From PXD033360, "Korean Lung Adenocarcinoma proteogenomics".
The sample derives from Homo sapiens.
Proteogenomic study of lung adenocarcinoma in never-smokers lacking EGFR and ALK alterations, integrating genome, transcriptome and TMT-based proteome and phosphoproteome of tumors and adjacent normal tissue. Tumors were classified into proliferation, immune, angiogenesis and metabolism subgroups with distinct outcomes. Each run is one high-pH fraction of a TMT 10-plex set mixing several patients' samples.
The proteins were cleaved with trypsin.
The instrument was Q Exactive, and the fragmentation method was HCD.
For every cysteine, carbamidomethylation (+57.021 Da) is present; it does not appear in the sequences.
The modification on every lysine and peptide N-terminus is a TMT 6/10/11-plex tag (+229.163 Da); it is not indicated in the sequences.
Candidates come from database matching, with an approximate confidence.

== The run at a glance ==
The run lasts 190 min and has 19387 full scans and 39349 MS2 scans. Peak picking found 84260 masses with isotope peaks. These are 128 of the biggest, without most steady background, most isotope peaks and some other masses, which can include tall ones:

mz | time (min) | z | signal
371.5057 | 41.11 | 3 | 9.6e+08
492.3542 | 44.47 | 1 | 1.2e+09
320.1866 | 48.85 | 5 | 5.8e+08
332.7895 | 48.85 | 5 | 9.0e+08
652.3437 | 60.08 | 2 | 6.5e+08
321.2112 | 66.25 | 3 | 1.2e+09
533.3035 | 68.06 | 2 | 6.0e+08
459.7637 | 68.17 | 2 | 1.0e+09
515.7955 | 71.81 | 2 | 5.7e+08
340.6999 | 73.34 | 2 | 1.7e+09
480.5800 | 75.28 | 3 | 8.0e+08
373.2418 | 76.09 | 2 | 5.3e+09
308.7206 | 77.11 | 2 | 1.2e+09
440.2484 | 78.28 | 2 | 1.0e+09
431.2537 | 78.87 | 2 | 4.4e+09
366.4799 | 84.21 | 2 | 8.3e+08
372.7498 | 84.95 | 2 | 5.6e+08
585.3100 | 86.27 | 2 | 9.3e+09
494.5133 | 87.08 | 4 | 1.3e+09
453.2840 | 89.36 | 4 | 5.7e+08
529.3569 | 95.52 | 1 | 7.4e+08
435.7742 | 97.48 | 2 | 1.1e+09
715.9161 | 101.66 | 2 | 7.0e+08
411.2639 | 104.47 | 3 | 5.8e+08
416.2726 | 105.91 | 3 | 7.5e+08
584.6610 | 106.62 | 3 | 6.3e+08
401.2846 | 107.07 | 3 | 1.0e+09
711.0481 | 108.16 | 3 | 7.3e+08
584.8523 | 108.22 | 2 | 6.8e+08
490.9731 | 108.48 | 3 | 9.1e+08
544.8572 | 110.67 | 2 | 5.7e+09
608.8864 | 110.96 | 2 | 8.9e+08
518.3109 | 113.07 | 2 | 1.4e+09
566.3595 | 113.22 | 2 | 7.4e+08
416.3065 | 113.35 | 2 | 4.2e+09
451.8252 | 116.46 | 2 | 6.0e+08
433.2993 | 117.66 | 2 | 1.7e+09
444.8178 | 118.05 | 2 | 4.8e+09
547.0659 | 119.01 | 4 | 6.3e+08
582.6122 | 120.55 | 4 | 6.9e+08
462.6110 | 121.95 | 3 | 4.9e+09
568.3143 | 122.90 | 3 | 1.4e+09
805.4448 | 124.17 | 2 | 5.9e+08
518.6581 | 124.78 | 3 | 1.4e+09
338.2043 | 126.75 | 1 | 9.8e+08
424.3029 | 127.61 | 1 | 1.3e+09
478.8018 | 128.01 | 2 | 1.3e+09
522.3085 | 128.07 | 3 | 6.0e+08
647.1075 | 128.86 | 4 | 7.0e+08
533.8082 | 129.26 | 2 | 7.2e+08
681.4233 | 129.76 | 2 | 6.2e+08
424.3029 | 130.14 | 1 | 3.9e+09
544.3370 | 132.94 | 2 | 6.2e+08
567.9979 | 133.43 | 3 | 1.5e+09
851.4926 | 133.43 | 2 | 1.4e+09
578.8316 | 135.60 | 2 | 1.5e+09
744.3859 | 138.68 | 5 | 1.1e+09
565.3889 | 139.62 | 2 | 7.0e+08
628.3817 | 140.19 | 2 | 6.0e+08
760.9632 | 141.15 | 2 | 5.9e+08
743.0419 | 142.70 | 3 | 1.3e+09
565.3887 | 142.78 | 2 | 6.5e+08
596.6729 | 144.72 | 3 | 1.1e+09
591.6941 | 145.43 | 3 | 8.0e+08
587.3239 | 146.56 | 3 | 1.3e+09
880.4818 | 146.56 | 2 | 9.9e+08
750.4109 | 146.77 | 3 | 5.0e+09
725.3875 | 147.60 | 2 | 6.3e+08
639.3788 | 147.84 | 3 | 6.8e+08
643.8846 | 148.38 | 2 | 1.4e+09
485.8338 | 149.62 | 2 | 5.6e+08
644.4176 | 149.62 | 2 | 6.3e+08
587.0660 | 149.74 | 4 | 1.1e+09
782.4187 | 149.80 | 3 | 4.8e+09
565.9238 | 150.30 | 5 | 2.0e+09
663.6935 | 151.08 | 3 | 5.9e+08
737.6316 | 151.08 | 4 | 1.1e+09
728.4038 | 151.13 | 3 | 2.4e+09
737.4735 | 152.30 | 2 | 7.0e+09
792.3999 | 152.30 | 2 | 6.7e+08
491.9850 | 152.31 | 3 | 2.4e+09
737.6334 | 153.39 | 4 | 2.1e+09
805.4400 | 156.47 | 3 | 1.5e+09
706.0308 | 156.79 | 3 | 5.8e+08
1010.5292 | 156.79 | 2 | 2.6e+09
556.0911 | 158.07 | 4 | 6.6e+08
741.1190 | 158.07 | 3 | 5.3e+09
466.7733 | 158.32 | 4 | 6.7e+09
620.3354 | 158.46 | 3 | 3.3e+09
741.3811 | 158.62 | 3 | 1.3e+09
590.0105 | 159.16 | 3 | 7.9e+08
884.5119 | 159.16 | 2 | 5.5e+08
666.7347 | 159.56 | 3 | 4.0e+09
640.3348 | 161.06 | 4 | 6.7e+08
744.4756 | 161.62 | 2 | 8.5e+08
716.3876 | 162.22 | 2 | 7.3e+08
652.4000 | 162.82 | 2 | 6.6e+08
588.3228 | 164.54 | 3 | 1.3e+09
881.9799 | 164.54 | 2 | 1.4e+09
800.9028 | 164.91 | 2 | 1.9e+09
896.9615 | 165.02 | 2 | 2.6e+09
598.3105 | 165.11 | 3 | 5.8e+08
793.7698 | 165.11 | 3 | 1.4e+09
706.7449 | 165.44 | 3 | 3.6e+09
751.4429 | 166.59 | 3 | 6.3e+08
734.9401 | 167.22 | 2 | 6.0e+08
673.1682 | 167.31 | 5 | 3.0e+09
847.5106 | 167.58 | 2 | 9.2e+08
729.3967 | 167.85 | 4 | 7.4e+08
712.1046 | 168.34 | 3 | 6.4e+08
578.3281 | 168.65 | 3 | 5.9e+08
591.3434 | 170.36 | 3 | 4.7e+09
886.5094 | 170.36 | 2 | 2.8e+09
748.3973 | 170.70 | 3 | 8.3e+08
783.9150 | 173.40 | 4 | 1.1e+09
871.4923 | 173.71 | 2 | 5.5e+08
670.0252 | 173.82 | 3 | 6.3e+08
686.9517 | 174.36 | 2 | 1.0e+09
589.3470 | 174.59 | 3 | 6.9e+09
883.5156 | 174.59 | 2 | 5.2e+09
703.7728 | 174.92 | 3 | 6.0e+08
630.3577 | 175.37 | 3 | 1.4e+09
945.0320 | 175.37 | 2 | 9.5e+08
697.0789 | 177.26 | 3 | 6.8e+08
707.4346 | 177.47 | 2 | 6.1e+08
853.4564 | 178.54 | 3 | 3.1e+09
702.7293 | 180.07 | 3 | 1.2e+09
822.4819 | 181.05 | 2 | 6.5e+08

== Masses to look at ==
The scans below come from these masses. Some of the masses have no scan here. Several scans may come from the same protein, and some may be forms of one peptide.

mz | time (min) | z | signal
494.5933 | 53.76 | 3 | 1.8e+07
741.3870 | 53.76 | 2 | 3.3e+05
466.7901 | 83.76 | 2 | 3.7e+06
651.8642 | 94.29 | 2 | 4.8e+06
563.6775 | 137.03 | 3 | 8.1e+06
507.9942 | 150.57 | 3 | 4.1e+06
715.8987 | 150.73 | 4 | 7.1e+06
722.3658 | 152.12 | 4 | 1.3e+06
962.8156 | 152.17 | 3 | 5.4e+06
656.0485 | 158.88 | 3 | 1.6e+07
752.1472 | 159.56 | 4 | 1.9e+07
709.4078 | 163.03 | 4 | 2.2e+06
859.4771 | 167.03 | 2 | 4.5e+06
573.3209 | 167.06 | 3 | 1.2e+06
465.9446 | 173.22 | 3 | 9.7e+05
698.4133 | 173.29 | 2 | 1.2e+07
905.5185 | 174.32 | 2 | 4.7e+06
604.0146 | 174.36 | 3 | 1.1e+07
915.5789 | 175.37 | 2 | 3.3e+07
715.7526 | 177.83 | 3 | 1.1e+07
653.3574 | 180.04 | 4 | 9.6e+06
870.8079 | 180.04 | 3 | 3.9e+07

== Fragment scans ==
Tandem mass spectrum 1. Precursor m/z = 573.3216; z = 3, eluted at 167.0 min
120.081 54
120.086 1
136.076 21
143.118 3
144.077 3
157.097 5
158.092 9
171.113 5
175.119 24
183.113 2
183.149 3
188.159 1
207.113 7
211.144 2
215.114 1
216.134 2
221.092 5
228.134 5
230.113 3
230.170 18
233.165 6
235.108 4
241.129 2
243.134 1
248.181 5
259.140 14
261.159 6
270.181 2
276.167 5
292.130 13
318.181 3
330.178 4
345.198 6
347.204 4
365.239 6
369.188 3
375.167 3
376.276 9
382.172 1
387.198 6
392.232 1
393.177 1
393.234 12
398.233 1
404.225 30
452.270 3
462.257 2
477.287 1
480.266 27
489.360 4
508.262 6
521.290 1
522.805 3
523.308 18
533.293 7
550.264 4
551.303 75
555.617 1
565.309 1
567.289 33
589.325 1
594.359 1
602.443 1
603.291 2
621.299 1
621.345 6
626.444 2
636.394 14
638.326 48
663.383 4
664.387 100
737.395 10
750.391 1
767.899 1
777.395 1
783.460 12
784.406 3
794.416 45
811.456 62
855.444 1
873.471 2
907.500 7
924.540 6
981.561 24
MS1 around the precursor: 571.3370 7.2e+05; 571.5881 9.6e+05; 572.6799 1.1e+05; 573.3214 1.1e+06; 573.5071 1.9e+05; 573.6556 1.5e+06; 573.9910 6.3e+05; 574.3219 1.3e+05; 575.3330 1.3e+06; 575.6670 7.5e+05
Match: YSALFLGVAYGATR (confident, 99%)
Fragment assignments: 120.081 [F immonium]; 136.076 [Y immonium]; 143.118 [int(LG-CO)]; 157.097 [int(GV)]; 158.092 [y1-NH3]; 171.113 [int(LG)]; 175.119 [y1]; 207.113 [int(AY-CO)]; 221.092 [int(YG)]; 228.134 [int(GVA)]; 230.113 [int(GAT)]; 230.170 [whole tag]; 233.165 [int(LF-CO)]; 235.108 [int(AY)]; 259.140 [y2-NH3]; 261.159 [int(LF)]; 270.181 [int(LGV)]; 276.167 [y2]; 292.130 [int(AYG)]; 318.181 [int(FLG)]; 330.178 [y3-NH3]; 347.204 [y3]; 365.239 [a1]; 387.198 [y4-NH3]; 393.177 [int(YGAT)]; 393.234 [b1]; 404.225 [y4]; 452.270 [a2]; 462.257 [b2-H2O]; 480.266 [b2]; 523.308 [a3]; 533.293 [b3-H2O]; 550.264 [y5-NH3]; 551.303 [b3]; 567.289 [y5]; 621.299 [y6-NH3]; 636.394 [a4]; 638.326 [y6]; 664.387 [b4]; 737.395 [y7]; 777.395 [y8-NH3]; 783.460 [a5]; 794.416 [y8]; 811.456 [b5]; 907.500 [y9]; 924.540 [b6]; 981.561 [b7]

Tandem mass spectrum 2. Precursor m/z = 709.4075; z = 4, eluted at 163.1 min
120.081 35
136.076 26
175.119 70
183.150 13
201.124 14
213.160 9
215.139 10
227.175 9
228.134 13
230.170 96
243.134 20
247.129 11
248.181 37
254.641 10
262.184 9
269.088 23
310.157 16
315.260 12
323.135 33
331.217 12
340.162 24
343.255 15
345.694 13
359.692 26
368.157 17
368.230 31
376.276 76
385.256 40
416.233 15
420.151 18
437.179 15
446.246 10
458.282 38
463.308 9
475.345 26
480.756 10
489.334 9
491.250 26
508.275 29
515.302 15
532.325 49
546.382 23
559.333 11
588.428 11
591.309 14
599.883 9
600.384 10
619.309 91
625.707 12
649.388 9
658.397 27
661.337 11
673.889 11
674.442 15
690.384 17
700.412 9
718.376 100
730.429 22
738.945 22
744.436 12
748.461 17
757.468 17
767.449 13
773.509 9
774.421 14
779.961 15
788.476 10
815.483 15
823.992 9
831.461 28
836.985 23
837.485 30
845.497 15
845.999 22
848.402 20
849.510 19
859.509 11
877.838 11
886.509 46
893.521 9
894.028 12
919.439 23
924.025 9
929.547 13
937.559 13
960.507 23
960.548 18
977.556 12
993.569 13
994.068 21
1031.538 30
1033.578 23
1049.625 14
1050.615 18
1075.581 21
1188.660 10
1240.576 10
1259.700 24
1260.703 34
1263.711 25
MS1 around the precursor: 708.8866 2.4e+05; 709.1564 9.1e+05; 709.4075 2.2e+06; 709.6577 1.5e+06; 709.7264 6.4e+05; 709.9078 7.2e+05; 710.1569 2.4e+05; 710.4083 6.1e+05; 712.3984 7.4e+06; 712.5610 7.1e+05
Match: TCQVLEALNVLVNRPNIREPLR as its M+1 isotope (confident, 99%)
Fragment assignments: 175.119 [y1]; 230.170 [whole tag]; 331.217 [b1]; 368.230 [y3-NH3]; 385.256 [y3]; 491.250 [b2]; 591.309 [a3]; 619.309 [b3]; 673.889 [y11-NH3 2+]; 690.384 [a4]; 718.376 [b4]; 730.429 [y12-NH3 2+]; 738.945 [y12 2+]; 779.961 [y13-NH3 2+]; 788.476 [y13 2+]; 831.461 [b5]; 836.985 [y14-NH3 2+]; 837.485 [y14-NH3 2+ 13C]; 845.497 [y14 2+]; 845.999 [y14 2+ 13C]; 893.521 [y15-NH3 2+]; 894.028 [y15-NH3 2+ 13C]; 937.559 [y16 2+]; 960.507 [b6]; 977.556 [y8-NH3]; 993.569 [y17-NH3 2+]; 994.068 [y17-NH3 2+ 13C]; 1031.538 [b7]; 1049.625 [y18-H2O 2+]

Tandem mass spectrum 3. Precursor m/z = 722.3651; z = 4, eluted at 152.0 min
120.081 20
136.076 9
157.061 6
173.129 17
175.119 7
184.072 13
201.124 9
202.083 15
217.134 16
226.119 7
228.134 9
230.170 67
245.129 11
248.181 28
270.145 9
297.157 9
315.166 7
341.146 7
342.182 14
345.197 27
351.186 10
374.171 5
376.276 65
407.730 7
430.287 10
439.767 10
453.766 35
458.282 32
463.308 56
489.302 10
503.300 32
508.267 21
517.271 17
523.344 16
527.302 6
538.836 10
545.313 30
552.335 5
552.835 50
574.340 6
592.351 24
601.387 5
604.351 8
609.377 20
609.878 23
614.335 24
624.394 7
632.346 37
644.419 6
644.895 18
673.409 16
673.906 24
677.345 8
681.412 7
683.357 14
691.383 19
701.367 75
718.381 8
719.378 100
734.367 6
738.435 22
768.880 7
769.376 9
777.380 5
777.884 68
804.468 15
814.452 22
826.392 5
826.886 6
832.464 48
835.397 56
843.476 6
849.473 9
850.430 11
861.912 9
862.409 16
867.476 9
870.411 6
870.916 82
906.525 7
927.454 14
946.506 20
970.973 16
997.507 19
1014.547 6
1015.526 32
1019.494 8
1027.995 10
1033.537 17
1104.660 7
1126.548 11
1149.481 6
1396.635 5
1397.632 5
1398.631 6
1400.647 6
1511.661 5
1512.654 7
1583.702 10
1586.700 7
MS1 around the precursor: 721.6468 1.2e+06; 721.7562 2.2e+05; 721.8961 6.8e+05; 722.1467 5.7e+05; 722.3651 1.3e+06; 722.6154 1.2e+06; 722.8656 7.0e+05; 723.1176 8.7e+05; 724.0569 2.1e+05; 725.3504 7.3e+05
Match: DISSSLNSLADSNAREFEEESK (confident, 99%)
Fragment assignments: 120.081 [F immonium]; 173.129 [int(IS-CO)]; 184.072 [int(NS-H2O)]; 201.124 [int(IS)]; 202.083 [int(NS)]; 228.134 [int(LN)]; 230.170 [whole tag]; 297.157 [int(SLN-H2O)]; 315.166 [int(SLN)]; 345.197 [b1]; 376.276 [y1]; 430.287 [a2]; 458.282 [b2]; 463.308 [y2]; 527.302 [b3-H2O]; 545.313 [b3]; 574.340 [y3-H2O]; 592.351 [y3]; 604.351 [a4]; 614.335 [b4-H2O]; 632.346 [b4]; 677.345 [y9 2+]; 691.383 [a5]; 701.367 [b5-H2O]; 719.378 [b5]; 734.367 [y10 2+]; 768.880 [y11-H2O 2+]; 769.376 [y11-NH3 2+]; 777.884 [y11 2+]; 804.468 [a6]; 814.452 [b6-H2O]; 826.392 [y12-H2O 2+]; 826.886 [y12-NH3 2+]; 832.464 [b6]; 835.397 [y12 2+]; 850.430 [y5]; 861.912 [y13-H2O 2+]; 862.409 [y13-NH3 2+]; 870.916 [y13 2+]; 927.454 [y14 2+]; 946.506 [b7]; 970.973 [y15 2+]; 997.507 [y6]; 1015.526 [b8-H2O]; 1027.995 [y16 2+]; 1033.537 [b8]; 1126.548 [y7]

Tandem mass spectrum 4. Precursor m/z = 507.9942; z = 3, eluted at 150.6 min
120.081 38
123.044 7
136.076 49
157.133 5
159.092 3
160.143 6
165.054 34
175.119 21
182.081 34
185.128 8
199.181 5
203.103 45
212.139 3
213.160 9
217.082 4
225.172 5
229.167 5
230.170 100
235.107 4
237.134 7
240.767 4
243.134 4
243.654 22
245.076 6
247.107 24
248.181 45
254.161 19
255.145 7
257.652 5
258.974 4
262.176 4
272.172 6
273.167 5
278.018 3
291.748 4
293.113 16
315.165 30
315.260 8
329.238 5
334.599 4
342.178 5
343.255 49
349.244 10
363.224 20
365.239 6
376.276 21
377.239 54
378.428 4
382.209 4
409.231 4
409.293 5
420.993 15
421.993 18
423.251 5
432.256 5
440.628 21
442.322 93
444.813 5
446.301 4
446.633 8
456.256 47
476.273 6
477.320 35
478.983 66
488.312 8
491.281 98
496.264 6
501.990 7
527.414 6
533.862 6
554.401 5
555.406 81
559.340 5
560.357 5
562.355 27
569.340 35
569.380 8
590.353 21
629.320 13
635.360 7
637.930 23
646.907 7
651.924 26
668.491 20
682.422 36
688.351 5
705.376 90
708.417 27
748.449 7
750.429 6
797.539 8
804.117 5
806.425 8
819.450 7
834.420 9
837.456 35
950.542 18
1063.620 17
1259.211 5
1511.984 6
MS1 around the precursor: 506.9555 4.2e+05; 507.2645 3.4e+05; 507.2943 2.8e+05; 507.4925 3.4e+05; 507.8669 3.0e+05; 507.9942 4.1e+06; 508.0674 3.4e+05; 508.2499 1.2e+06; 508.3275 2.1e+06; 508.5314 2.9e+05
Match: LVLLERLPRPS (confident, 99%)
Fragment assignments: 203.103 [y2]; 230.170 [whole tag]; 315.260 [a1]; 342.178 [y3-NH3]; 343.255 [b1]; 363.224 [y6 2+]; 442.322 [b2]; 456.256 [y4]; 477.320 [b6 2+]; 501.990 [prec-H2O 3+]; 527.414 [a3]; 533.862 [b7 2+]; 555.406 [b3]; 569.340 [y5]; 651.924 [b9-NH3 2+]; 668.491 [b4]; 708.417 [y6-NH3]; 797.539 [b5]; 837.456 [y7-NH3]; 950.542 [y8-NH3]; 1063.620 [y9-NH3]

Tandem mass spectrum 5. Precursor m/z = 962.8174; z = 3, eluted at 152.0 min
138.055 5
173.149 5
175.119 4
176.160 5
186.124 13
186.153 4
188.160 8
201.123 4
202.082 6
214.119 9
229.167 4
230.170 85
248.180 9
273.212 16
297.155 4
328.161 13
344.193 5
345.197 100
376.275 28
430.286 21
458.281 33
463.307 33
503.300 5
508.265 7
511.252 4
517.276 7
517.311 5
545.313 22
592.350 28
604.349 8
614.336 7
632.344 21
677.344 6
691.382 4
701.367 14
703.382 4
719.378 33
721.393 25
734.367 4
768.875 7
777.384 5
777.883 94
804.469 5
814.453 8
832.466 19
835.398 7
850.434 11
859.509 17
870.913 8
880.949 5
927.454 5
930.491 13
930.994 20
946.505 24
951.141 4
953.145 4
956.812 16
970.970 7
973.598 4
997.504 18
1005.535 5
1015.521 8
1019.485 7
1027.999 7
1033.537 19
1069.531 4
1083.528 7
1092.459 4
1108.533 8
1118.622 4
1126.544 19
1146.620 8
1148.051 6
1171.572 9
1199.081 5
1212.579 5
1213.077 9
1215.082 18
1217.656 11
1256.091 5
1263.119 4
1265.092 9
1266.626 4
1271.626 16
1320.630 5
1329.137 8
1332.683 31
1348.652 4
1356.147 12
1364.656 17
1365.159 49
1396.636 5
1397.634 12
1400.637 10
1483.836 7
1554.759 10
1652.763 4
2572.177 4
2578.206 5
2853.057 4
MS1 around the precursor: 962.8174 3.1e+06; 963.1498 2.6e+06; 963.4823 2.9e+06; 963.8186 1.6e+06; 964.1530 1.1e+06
The same neutral mass as scan 3, in a different charge state and at about the same time. The peaks in common include scan 3's y9 2+, y10 2+, y11 2+, y12 2+, y13 2+, y14 2+, y15 2+ and y16 2+.
Match: DISSSLNSLADSNAREFEEESK (confident, 99%)
Fragment assignments: 201.123 [int(IS)]; 202.082 [int(NS)]; 230.170 [whole tag]; 345.197 [b1]; 376.275 [y1]; 430.286 [a2]; 458.281 [b2]; 463.307 [y2]; 545.313 [b3]; 592.350 [y3]; 604.349 [a4]; 614.336 [b4-H2O]; 632.344 [b4]; 677.344 [y9 2+]; 691.382 [a5]; 701.367 [b5-H2O]; 703.382 [y4-H2O]; 719.378 [b5]; 721.393 [y4]; 734.367 [y10 2+]; 768.875 [y11-H2O 2+]; 777.883 [y11 2+]; 804.469 [a6]; 814.453 [b6-H2O]; 832.466 [b6]; 835.398 [y12 2+]; 850.434 [y5]; 870.913 [y13 2+]; 880.949 [b15 2+]; 927.454 [y14 2+]; 946.505 [b7]; 956.812 [prec-H2O 3+]; 970.970 [y15 2+]; 997.504 [y6]; 1005.535 [a8]; 1015.521 [b8-H2O]; 1019.485 [y16-NH3 2+]; 1027.999 [y16 2+]; 1033.537 [b8]; 1083.528 [b18 2+]; 1108.533 [y7-H2O]; 1118.622 [a9]; 1126.544 [y7]; 1146.620 [b9]; 1148.051 [b19 2+]; 1171.572 [y19 2+]; 1212.579 [b20 2+]; 1213.077 [b20 2+ 13C]; 1215.082 [y20 2+]; 1217.656 [b10]; 1256.091 [b21 2+]; 1263.119 [y21-NH3 2+]; 1271.626 [y21 2+]; 1332.683 [b11]; 1554.759 [y11]; 1652.763 [y12-NH3]

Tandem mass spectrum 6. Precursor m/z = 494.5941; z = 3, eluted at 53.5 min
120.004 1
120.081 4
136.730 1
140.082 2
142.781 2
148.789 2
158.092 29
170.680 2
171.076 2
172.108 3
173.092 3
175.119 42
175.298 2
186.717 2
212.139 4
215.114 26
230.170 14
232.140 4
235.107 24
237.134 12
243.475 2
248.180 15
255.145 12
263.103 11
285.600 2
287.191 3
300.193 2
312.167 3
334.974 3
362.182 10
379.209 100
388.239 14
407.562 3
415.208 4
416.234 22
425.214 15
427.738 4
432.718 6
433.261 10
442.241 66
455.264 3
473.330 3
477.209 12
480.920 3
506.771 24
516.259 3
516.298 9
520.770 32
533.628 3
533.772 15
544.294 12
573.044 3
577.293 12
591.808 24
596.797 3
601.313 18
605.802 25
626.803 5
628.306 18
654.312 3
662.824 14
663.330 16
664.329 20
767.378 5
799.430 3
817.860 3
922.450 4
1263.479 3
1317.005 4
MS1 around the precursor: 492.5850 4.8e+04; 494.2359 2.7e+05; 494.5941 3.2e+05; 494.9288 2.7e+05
Match: GEQGPRGEP(+15.99)GPR (fairly confident, 90%)
Fragment assignments: 158.092 [y1-NH3]; 171.076 [int(P(+15.99)G)]; 175.119 [y1]; 230.170 [whole tag]; 255.145 [y2-NH3]; 287.191 [b1]; 312.167 [y3-NH3]; 388.239 [a2]; 416.234 [b2]; 425.214 [y4-NH3]; 427.738 [b6 2+]; 432.718 [y8-NH3 2+]; 442.241 [y4]; 516.298 [a3]; 520.770 [b8 2+]; 533.772 [y10 2+]; 544.294 [b3]; 577.293 [b9 2+]; 596.797 [b10-H2O 2+]; 601.313 [b4]; 605.802 [b10 2+]; 628.306 [y6]; 767.378 [y7-NH3]

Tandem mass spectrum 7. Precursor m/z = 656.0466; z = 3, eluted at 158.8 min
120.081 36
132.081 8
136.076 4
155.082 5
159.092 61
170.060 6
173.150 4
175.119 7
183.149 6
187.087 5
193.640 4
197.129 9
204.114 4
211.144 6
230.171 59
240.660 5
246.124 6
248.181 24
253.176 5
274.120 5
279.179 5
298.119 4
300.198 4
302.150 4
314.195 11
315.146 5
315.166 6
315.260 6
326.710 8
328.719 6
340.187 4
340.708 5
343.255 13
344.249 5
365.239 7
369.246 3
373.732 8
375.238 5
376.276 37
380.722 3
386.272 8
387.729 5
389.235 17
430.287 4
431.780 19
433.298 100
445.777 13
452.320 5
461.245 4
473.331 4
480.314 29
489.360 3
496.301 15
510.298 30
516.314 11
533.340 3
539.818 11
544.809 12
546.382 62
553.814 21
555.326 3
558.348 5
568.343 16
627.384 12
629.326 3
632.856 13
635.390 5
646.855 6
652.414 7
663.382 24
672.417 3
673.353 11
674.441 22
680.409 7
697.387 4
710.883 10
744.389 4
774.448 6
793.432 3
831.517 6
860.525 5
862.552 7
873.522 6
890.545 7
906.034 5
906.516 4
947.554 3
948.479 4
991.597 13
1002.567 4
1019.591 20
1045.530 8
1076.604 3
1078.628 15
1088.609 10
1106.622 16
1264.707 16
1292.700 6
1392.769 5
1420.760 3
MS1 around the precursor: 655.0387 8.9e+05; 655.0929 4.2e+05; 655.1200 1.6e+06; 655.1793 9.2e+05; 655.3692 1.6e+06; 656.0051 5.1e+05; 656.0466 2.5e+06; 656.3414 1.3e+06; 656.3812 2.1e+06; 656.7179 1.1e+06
Match: RFFPLESWQIGK (confident, 99%)
Fragment assignments: 120.081 [F immonium]; 159.092 [W immonium]; 183.149 [int(PL-CO)]; 193.640 [b1 2+]; 211.144 [int(PL)]; 230.171 [whole tag]; 246.124 [int(SW-CO)]; 274.120 [int(SW)]; 315.146 [int(WQ)]; 340.187 [int(PLE)]; 340.708 [b3 2+]; 376.276 [y1]; 380.722 [b4-NH3 2+]; 386.272 [b1]; 389.235 [b4 2+]; 433.298 [y2]; 445.777 [b5 2+]; 510.298 [b6 2+]; 516.314 [b2-NH3]; 533.340 [b2]; 544.809 [b7-H2O 2+]; 546.382 [y3]; 553.814 [b7 2+]; 646.855 [b8 2+]; 652.414 [a3]; 663.382 [b3-NH3]; 674.441 [y4]; 680.409 [b3]; 710.883 [b9 2+]; 860.525 [y5]; 862.552 [a5]; 873.522 [b5-NH3]; 890.545 [b5]; 947.554 [y6]; 991.597 [a6]; 1002.567 [b6-NH3]; 1019.591 [b6]; 1076.604 [y7]; 1078.628 [a7]; 1088.609 [b7-H2O]; 1106.622 [b7]; 1264.707 [a8]; 1292.700 [b8]; 1392.769 [a9]; 1420.760 [b9]

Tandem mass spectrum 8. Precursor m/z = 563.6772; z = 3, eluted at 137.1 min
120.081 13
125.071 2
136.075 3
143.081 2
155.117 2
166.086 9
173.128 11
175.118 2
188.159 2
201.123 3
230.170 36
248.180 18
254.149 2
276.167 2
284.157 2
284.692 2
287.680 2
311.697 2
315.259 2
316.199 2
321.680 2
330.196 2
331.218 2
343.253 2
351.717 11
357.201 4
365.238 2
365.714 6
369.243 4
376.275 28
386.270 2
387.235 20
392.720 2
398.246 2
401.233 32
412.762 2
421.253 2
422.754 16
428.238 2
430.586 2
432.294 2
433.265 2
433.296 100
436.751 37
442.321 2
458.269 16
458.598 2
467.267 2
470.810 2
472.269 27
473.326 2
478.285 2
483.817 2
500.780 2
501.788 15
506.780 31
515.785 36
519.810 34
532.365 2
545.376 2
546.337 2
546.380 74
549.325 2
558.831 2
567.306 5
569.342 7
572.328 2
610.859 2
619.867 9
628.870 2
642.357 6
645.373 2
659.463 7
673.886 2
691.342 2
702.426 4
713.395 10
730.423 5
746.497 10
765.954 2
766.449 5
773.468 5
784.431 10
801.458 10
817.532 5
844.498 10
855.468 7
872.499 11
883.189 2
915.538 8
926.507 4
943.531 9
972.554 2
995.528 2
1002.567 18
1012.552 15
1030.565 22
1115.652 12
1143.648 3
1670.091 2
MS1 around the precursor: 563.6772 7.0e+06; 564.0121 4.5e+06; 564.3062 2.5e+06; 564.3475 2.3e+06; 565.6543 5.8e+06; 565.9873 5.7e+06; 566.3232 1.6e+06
Match: RLCAAAASILGK (confident, 99%)
Fragment assignments: 143.081 [int(AA)]; 173.128 [int(SI-CO)]; 201.123 [int(SI)]; 230.170 [whole tag]; 321.680 [b3-NH3 2+]; 330.196 [b3 2+]; 357.201 [b4-NH3 2+]; 365.238 [y5-NH3 2+]; 365.714 [b4 2+]; 376.275 [y1]; 386.270 [b1]; 392.720 [b5-NH3 2+]; 401.233 [b5 2+]; 428.238 [b6-NH3 2+]; 433.296 [y2]; 436.751 [b6 2+]; 472.269 [b7 2+]; 506.780 [b8-H2O 2+]; 515.785 [b8 2+]; 546.380 [y3]; 572.328 [b9 2+]; 619.867 [b10-H2O 2+]; 628.870 [b10 2+]; 642.357 [b3-NH3]; 659.463 [y4]; 702.426 [a4]; 713.395 [b4-NH3]; 730.423 [b4]; 746.497 [y5]; 773.468 [a5]; 784.431 [b5-NH3]; 801.458 [b5]; 817.532 [y6]; 844.498 [a6]; 855.468 [b6-NH3]; 872.499 [b6]; 915.538 [a7]; 926.507 [b7-NH3]; 943.531 [b7]; 1002.567 [a8]; 1012.552 [b8-H2O]; 1030.565 [b8]; 1115.652 [a9]; 1143.648 [b9]

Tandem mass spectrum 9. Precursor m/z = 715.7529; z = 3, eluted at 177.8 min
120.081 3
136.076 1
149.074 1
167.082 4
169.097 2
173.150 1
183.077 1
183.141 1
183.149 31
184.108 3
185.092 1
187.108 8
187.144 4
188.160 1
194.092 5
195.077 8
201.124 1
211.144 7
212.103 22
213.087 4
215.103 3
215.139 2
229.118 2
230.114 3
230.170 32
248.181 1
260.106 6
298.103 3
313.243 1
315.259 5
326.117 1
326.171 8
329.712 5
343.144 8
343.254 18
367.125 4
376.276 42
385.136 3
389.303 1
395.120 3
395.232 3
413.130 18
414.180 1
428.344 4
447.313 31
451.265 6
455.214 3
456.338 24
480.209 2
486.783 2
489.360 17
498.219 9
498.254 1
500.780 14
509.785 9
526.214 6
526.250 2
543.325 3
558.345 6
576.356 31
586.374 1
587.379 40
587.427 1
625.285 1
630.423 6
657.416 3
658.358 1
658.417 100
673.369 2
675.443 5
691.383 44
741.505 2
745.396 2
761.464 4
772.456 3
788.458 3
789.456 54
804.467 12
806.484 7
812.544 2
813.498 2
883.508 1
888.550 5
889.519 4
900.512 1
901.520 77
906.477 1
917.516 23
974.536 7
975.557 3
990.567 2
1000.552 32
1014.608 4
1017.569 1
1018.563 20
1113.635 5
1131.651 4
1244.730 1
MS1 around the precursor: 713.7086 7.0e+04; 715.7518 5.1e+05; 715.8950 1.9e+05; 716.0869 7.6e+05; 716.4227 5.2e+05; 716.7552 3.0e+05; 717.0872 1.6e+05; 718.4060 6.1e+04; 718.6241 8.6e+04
Match: LIMAMQTLIPIDEAK (confident, 99%)
Fragment assignments: 183.149 [int(IP-CO)]; 187.144 [int(TL-CO)]; 201.124 [int(ID-CO)]; 211.144 [int(IP)]; 212.103 [int(QT-H2O)]; 215.139 [int(TL)]; 229.118 [int(ID)]; 230.114 [int(QT)]; 230.170 [whole tag]; 260.106 [int(MQ)]; 315.259 [a1]; 326.171 [int(PID)]; 343.254 [b1]; 376.276 [y1]; 428.344 [a2]; 447.313 [y2]; 451.265 [y6 2+]; 455.214 [int(PIDE)]; 456.338 [b2]; 526.250 [int(PIDEA)]; 558.345 [y3-H2O]; 576.356 [y3]; 587.379 [b3]; 630.423 [a4]; 658.417 [b4]; 673.369 [y4-H2O]; 691.383 [y4]; 761.464 [a5]; 789.456 [b5]; 804.467 [y5]; 883.508 [y6-H2O]; 889.519 [a6]; 901.520 [y6]; 917.516 [b6]; 990.567 [a7]; 1000.552 [b7-H2O]; 1014.608 [y7]; 1018.563 [b7]; 1113.635 [b8-H2O]; 1131.651 [b8]; 1244.730 [b9]

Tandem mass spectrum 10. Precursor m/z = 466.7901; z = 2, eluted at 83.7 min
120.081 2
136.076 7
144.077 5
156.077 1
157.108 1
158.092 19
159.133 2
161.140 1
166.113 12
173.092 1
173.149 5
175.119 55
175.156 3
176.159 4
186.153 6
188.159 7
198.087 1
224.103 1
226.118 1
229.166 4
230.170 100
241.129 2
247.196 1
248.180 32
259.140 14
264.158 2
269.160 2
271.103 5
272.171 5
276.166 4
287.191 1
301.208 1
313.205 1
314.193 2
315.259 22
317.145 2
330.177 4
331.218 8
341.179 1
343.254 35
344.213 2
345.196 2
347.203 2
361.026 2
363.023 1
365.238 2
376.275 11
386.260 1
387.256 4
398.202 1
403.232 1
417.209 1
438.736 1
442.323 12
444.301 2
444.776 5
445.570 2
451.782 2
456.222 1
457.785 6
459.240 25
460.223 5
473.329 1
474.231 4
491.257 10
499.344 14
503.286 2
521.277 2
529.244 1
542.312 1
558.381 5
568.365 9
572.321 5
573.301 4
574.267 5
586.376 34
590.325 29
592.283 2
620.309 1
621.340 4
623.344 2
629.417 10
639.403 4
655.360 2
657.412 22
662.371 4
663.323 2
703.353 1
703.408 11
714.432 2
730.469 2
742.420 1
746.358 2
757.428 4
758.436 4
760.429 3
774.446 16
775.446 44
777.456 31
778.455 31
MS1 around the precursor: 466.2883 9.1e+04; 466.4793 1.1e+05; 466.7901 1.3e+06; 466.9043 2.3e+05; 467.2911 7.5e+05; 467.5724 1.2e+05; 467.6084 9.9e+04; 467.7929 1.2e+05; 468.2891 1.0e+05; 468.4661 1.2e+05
Match: IVGSATR (confident, 99%)
Fragment assignments: 157.108 [y1-H2O]; 158.092 [y1-NH3]; 175.119 [y1]; 230.170 [whole tag]; 259.140 [y2-NH3]; 276.166 [y2]; 315.259 [a1]; 317.145 [int(GSAT)]; 330.177 [y3-NH3]; 343.254 [b1]; 347.203 [y3]; 417.209 [y4-NH3]; 442.323 [b2]; 457.785 [prec-H2O 2+]; 474.231 [y5-NH3]; 491.257 [y5]; 499.344 [b3]; 558.381 [a4]; 568.365 [b4-H2O]; 573.301 [y6-NH3]; 586.376 [b4]; 590.325 [y6]; 629.417 [a5]; 639.403 [b5-H2O]; 657.412 [b5]

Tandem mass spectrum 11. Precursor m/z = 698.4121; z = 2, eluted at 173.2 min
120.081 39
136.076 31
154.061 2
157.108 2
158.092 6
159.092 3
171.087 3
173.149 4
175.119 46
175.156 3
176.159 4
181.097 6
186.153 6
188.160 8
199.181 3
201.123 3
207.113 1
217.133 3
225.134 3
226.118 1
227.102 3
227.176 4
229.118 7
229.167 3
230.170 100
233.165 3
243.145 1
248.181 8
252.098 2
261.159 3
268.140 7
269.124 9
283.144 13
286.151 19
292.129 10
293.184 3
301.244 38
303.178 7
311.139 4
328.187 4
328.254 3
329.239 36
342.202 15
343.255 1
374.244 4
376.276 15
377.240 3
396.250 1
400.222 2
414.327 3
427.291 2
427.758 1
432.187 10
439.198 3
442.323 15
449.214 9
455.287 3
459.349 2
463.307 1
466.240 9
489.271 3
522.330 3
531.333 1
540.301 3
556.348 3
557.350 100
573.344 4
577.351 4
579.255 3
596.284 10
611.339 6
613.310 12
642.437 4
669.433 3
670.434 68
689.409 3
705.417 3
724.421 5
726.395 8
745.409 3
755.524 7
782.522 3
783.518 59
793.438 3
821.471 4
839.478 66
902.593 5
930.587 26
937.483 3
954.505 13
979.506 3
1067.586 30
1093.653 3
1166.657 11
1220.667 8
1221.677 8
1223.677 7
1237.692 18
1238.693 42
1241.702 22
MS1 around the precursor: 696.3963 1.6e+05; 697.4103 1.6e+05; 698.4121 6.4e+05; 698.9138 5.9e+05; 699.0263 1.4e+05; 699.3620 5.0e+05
Match: VLDLIFYQR (confident, 99%)
Fragment assignments: 120.081 [F immonium]; 136.076 [Y immonium]; 157.108 [y1-H2O]; 158.092 [y1-NH3]; 175.119 [y1]; 199.181 [int(LI-CO)]; 201.123 [int(LD-CO)]; 227.176 [int(LI)]; 229.118 [int(LD)]; 230.170 [whole tag]; 233.165 [int(IF-CO)]; 261.159 [int(IF)]; 283.144 [int(FY-CO)]; 286.151 [y2-NH3]; 292.129 [int(YQ)]; 301.244 [a1]; 303.178 [y2]; 311.139 [int(FY)]; 329.239 [b1]; 342.202 [int(LDL)]; 374.244 [int(LIF)]; 414.327 [a2]; 439.198 [int(FYQ)]; 442.323 [b2]; 449.214 [y3-NH3]; 455.287 [int(LDLI)]; 466.240 [y3]; 489.271 [int(DLIF)]; 557.350 [b3]; 596.284 [y4-NH3]; 613.310 [y4]; 642.437 [a4]; 670.434 [b4]; 689.409 [prec-H2O 2+]; 726.395 [y5]; 755.524 [a5]; 783.518 [b5]; 839.478 [y6]; 902.593 [a6]; 930.587 [b6]; 937.483 [y7-NH3]; 954.505 [y7]; 1067.586 [y8]; 1093.653 [b7]

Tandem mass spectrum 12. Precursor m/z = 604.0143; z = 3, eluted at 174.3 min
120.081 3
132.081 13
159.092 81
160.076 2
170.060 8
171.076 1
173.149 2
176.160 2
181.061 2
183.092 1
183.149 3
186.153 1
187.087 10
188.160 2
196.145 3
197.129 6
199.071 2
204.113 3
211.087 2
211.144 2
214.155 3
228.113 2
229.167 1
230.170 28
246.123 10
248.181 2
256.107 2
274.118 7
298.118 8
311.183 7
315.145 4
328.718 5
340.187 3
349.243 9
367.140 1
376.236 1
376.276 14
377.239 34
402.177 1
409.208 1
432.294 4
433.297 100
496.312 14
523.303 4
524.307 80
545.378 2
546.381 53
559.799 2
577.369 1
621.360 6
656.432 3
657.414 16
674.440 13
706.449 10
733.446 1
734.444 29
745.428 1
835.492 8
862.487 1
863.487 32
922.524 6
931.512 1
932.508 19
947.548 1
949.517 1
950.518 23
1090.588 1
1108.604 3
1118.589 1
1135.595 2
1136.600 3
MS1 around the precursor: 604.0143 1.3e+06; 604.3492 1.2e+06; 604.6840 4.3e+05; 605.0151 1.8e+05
Relative to scan 7, the neutral mass is about 156.10 Da lighter. The peaks in common include that scan's y1, y2, y3, y4 and y6. Shifted by that mass: that scan's b2 to 377.239 (b1 here), b3 to 524.307 (b2 here), b5 to 734.444 (b4 here), b6 to 863.487 (b5 here), b7 to 950.518 (b6 here).
Match: FFPLESWQIGK (confident, 99%)
Fragment assignments: 120.081 [F immonium]; 159.092 [W immonium]; 183.149 [int(PL-CO)]; 211.144 [int(PL)]; 230.170 [whole tag]; 246.123 [int(SW-CO)]; 256.107 [int(SW-H2O)]; 274.118 [int(SW)]; 315.145 [int(WQ)]; 340.187 [int(PLE)]; 349.243 [a1]; 376.276 [y1]; 377.239 [b1]; 402.177 [int(SWQ)]; 433.297 [y2]; 496.312 [a2]; 524.307 [b2]; 546.381 [y3]; 621.360 [b3]; 656.432 [y4-H2O]; 657.414 [y4-NH3]; 674.440 [y4]; 706.449 [a4]; 734.444 [b4]; 835.492 [a5]; 863.487 [b5]; 922.524 [a6]; 932.508 [b6-H2O]; 947.548 [y6]; 950.518 [b6]; 1108.604 [a7]; 1118.589 [b7-H2O]; 1136.600 [b7]

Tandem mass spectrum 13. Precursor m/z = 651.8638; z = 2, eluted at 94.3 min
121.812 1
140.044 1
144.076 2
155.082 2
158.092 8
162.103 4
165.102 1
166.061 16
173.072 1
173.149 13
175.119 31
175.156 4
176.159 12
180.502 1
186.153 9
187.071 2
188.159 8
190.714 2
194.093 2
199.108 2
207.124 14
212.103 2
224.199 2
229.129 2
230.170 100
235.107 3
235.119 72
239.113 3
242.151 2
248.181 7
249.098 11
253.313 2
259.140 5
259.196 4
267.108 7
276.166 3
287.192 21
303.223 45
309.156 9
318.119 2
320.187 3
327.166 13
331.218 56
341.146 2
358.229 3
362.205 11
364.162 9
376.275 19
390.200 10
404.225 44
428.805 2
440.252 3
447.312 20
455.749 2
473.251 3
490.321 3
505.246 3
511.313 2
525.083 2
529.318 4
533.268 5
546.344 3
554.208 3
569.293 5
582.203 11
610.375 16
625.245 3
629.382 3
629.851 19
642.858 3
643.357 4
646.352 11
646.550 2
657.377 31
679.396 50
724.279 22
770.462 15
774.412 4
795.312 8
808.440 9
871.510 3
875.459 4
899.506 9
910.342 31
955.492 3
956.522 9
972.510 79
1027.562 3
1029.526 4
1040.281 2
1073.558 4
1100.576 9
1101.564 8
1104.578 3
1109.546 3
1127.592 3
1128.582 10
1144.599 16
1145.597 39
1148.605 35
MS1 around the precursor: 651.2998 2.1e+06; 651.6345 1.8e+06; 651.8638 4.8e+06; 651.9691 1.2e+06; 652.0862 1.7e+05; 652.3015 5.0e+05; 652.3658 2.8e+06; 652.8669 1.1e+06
Match: TPTQLEGATR (confident, 99%)
Fragment assignments: 158.092 [y1-NH3]; 175.119 [y1]; 230.170 [whole tag]; 259.140 [y2-NH3]; 276.166 [y2]; 303.223 [a1]; 309.156 [int(PTQ-H2O)]; 327.166 [int(PTQ)]; 331.218 [b1]; 404.225 [y4]; 440.252 [int(PTQL)]; 511.313 [b3-H2O]; 529.318 [b3]; 533.268 [y5]; 569.293 [int(PTQLE)]; 629.382 [a4]; 642.858 [prec-H2O 2+]; 643.357 [prec-NH3 2+]; 646.352 [y6]; 657.377 [b4]; 770.462 [b5]; 774.412 [y7]; 871.510 [a6]; 875.459 [y8]; 899.506 [b6]; 955.492 [y9-NH3]; 956.522 [b7]; 972.510 [y9]; 1027.562 [b8]

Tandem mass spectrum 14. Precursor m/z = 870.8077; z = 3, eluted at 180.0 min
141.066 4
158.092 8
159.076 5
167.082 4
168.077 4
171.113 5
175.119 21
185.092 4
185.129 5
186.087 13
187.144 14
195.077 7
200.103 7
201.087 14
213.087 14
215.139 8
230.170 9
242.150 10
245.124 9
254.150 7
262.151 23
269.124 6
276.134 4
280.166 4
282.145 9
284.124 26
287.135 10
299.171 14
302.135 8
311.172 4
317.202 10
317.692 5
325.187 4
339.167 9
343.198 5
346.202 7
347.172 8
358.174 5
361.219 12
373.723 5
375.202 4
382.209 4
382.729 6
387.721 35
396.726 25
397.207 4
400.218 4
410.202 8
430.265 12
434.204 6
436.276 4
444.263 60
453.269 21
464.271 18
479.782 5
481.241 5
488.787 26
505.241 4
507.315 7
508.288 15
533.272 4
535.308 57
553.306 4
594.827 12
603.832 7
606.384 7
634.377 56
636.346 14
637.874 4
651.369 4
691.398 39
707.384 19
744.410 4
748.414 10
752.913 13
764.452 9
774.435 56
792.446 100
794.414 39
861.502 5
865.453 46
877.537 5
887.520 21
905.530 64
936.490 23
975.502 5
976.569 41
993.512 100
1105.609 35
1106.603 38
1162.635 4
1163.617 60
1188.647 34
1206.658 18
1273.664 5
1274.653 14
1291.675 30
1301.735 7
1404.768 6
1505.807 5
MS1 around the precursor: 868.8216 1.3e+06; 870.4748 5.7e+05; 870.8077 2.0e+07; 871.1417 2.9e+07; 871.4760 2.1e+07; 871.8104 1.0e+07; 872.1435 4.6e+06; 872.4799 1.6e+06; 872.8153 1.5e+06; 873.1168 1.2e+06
Match: SFAVGTLAETIQGLGAASAQFVSR (confident, 99%)
Fragment assignments: 141.066 [int(GT-H2O)]; 158.092 [y1-NH3]; 159.076 [int(GT)]; 171.113 [int(AV)]; 175.119 [y1]; 185.129 [int(LA)]; 186.087 [int(QG)]; 187.144 [int(TL-CO)]; 200.103 [int(AQ)]; 201.087 [int(AE)]; 215.139 [int(TL)]; 230.170 [whole tag]; 242.150 [int(IQ)]; 245.124 [y2-NH3]; 262.151 [y2]; 269.124 [int(SAQ-H2O)]; 276.134 [int(QF)]; 284.124 [int(AET-H2O)]; 287.135 [int(SAQ)]; 299.171 [int(IQG)]; 302.135 [int(AET)]; 317.202 [b1]; 325.187 [int(TIQ-H2O)]; 343.198 [int(TIQ)]; 347.172 [int(AQF)]; 358.174 [int(ASAQ)]; 361.219 [y3]; 375.202 [int(QFV)]; 400.218 [int(TIQG)]; 434.204 [int(SAQF)]; 436.276 [a2]; 464.271 [b2]; 507.315 [a3]; 508.288 [y4]; 535.308 [b3]; 606.384 [a4]; 634.377 [b4]; 636.346 [y5]; 691.398 [b5]; 707.384 [y6]; 764.452 [a6]; 774.435 [b6-H2O]; 792.446 [b6]; 794.414 [y7]; 865.453 [y8]; 877.537 [a7]; 887.520 [b7-H2O]; 905.530 [b7]; 936.490 [y9]; 975.502 [y10-H2O]; 976.569 [b8]; 993.512 [y10]; 1105.609 [b9]; 1106.603 [y11]; 1163.617 [y12]; 1188.647 [b10-H2O]; 1206.658 [b10]; 1273.664 [y13-H2O]; 1274.653 [y13-NH3]; 1291.675 [y13]; 1301.735 [b11-H2O]; 1404.768 [y14]; 1505.807 [y15]

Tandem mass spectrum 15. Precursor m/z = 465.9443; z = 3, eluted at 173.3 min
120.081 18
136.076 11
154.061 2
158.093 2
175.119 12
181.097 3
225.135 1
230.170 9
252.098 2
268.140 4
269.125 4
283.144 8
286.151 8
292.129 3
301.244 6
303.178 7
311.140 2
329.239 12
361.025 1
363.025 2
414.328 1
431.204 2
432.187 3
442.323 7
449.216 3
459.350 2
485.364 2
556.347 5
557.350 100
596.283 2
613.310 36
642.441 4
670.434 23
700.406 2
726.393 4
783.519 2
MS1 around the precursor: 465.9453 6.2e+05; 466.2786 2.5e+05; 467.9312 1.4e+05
The same neutral mass as scan 11, in a different charge state and at about the same time. Recurring here: scan 11's b2, b3, b4, b5, y1, y2, y4 and y5.
Match: VLDLIFYQR (confident, 99%)
Fragment assignments: 120.081 [F immonium]; 136.076 [Y immonium]; 158.093 [y1-NH3]; 175.119 [y1]; 230.170 [whole tag]; 283.144 [int(FY-CO)]; 286.151 [y2-NH3]; 292.129 [int(YQ)]; 301.244 [a1]; 303.178 [y2]; 311.140 [int(FY)]; 329.239 [b1]; 414.328 [a2]; 442.323 [b2]; 449.216 [y3-NH3]; 557.350 [b3]; 596.283 [y4-NH3]; 613.310 [y4]; 642.441 [a4]; 670.434 [b4]; 726.393 [y5]; 783.519 [b5]

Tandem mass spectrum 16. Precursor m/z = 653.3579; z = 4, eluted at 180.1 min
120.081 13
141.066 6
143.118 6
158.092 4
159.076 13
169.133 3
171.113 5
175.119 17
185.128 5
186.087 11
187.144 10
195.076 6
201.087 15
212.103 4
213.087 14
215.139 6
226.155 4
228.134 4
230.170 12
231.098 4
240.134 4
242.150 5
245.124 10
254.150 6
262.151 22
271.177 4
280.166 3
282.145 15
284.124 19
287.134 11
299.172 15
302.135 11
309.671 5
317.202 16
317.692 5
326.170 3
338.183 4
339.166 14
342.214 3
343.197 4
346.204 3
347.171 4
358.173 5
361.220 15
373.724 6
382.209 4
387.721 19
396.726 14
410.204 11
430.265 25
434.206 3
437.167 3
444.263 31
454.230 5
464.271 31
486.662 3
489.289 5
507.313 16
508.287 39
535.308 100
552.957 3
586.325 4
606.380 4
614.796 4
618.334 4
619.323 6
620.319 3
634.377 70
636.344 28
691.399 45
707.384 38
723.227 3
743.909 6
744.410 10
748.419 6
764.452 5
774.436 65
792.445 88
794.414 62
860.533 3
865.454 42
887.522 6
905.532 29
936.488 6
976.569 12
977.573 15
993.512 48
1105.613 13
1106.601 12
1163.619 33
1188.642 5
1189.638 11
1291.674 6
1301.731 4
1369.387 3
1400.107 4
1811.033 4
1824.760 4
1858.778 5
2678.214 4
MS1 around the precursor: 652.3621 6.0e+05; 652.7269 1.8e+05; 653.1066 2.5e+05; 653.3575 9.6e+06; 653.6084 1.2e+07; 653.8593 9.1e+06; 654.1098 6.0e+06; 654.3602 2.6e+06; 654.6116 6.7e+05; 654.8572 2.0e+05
The same neutral mass as scan 14, at another charge and at about the same time. Shared peaks include that scan's y6, y7, y8, y9, y10, y11, y12 and y13.
Match: SFAVGTLAETIQGLGAASAQFVSR (confident, 99%)
Fragment assignments: 120.081 [F immonium]; 141.066 [int(GT-H2O)]; 143.118 [int(AV-CO)]; 158.092 [y1-NH3]; 159.076 [int(GT)]; 171.113 [int(AV)]; 175.119 [y1]; 185.128 [int(LA)]; 186.087 [int(QG)]; 187.144 [int(TL-CO)]; 201.087 [int(AE)]; 213.087 [int(ET-H2O)]; 215.139 [int(TL)]; 228.134 [int(AVG)]; 230.170 [whole tag]; 231.098 [int(ET)]; 242.150 [int(IQ)]; 245.124 [y2-NH3]; 262.151 [y2]; 284.124 [int(AET-H2O)]; 287.134 [int(SAQ)]; 299.172 [int(IQG)]; 302.135 [int(AET)]; 309.671 [y5-H2O 2+]; 317.202 [b1]; 343.197 [int(TIQ)]; 347.171 [int(AQF)]; 358.173 [int(ASAQ)]; 361.220 [y3]; 434.206 [int(SAQF)]; 464.271 [b2]; 507.313 [a3]; 508.287 [y4]; 535.308 [b3]; 606.380 [a4]; 618.334 [y5-H2O]; 619.323 [y5-NH3]; 634.377 [b4]; 636.344 [y5]; 691.399 [b5]; 707.384 [y6]; 744.410 [y15-H2O 2+]; 764.452 [a6]; 774.436 [b6-H2O]; 792.445 [b6]; 794.414 [y7]; 865.454 [y8]; 887.522 [b7-H2O]; 905.532 [b7]; 936.488 [y9]; 976.569 [b8]; 993.512 [y10]; 1105.613 [b9]; 1106.601 [y11]; 1163.619 [y12]; 1188.642 [b10-H2O]; 1291.674 [y13]; 1301.731 [b11-H2O]

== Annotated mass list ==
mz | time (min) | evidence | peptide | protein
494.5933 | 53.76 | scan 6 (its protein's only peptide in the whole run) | GEQGPRGEP(+15.99)GPR | COL8A1 (rests on one peptide)
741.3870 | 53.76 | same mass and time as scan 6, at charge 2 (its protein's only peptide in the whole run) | GEQGPRGEP(+15.99)GPR | COL8A1 (rests on one peptide)
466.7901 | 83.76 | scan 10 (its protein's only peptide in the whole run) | IVGSATR | SLC7A7 (rests on one peptide)
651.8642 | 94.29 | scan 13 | TPTQLEGATR | MTA2
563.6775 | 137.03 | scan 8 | RLCAAAASILGK | DDT (or a close relative)
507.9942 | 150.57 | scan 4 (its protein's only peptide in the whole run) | LVLLERLPRPS | ALG12 (rests on one peptide)
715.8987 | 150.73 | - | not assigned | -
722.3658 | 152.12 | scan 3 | DISSSLNSLADSNAREFEEESK | MTA2
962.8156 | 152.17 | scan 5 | DISSSLNSLADSNAREFEEESK | MTA2
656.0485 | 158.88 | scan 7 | RFFPLESWQIGK | DDT
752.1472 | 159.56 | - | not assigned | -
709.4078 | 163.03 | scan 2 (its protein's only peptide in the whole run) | TCQVLEALNVLVNRPNIREPLR as its M+1 isotope | UBE2L6 (rests on one peptide)
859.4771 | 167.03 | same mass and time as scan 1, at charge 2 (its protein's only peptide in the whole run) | YSALFLGVAYGATR | ATP5ME (rests on one peptide)
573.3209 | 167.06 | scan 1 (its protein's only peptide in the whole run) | YSALFLGVAYGATR | ATP5ME (rests on one peptide)
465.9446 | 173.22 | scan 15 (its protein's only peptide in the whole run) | VLDLIFYQR | ARHGEF11 (rests on one peptide)
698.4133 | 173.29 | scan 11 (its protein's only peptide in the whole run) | VLDLIFYQR | ARHGEF11 (rests on one peptide)
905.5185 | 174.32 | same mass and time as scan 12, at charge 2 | FFPLESWQIGK | DDT
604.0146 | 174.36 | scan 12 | FFPLESWQIGK | DDT
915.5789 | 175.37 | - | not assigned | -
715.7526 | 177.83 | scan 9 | LIMAMQTLIPIDEAK | IPO4
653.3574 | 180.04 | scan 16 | SFAVGTLAETIQGLGAASAQFVSR | IPO4
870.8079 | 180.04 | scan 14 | SFAVGTLAETIQGLGAASAQFVSR | IPO4

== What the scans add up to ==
- Scans 3, 5 and 13: 2 peptides of Metastasis-associated protein MTA2 (MTA2, O94776). These scans cover residues 50-71 and 406-415 of its 668 residues.
- Scans 7, 8 and 12: 3 peptides of D-dopachrome decarboxylase (DDT, P30046). These scans cover residues 22-33 and 99-110 of its 118 residues. 1 of the peptides could also come from a close relative.
- Scans 9, 14 and 16: 2 peptides of Importin-4 (IPO4, Q8TEX9). These scans cover residues 206-220 and 876-899 of its 1081 residues.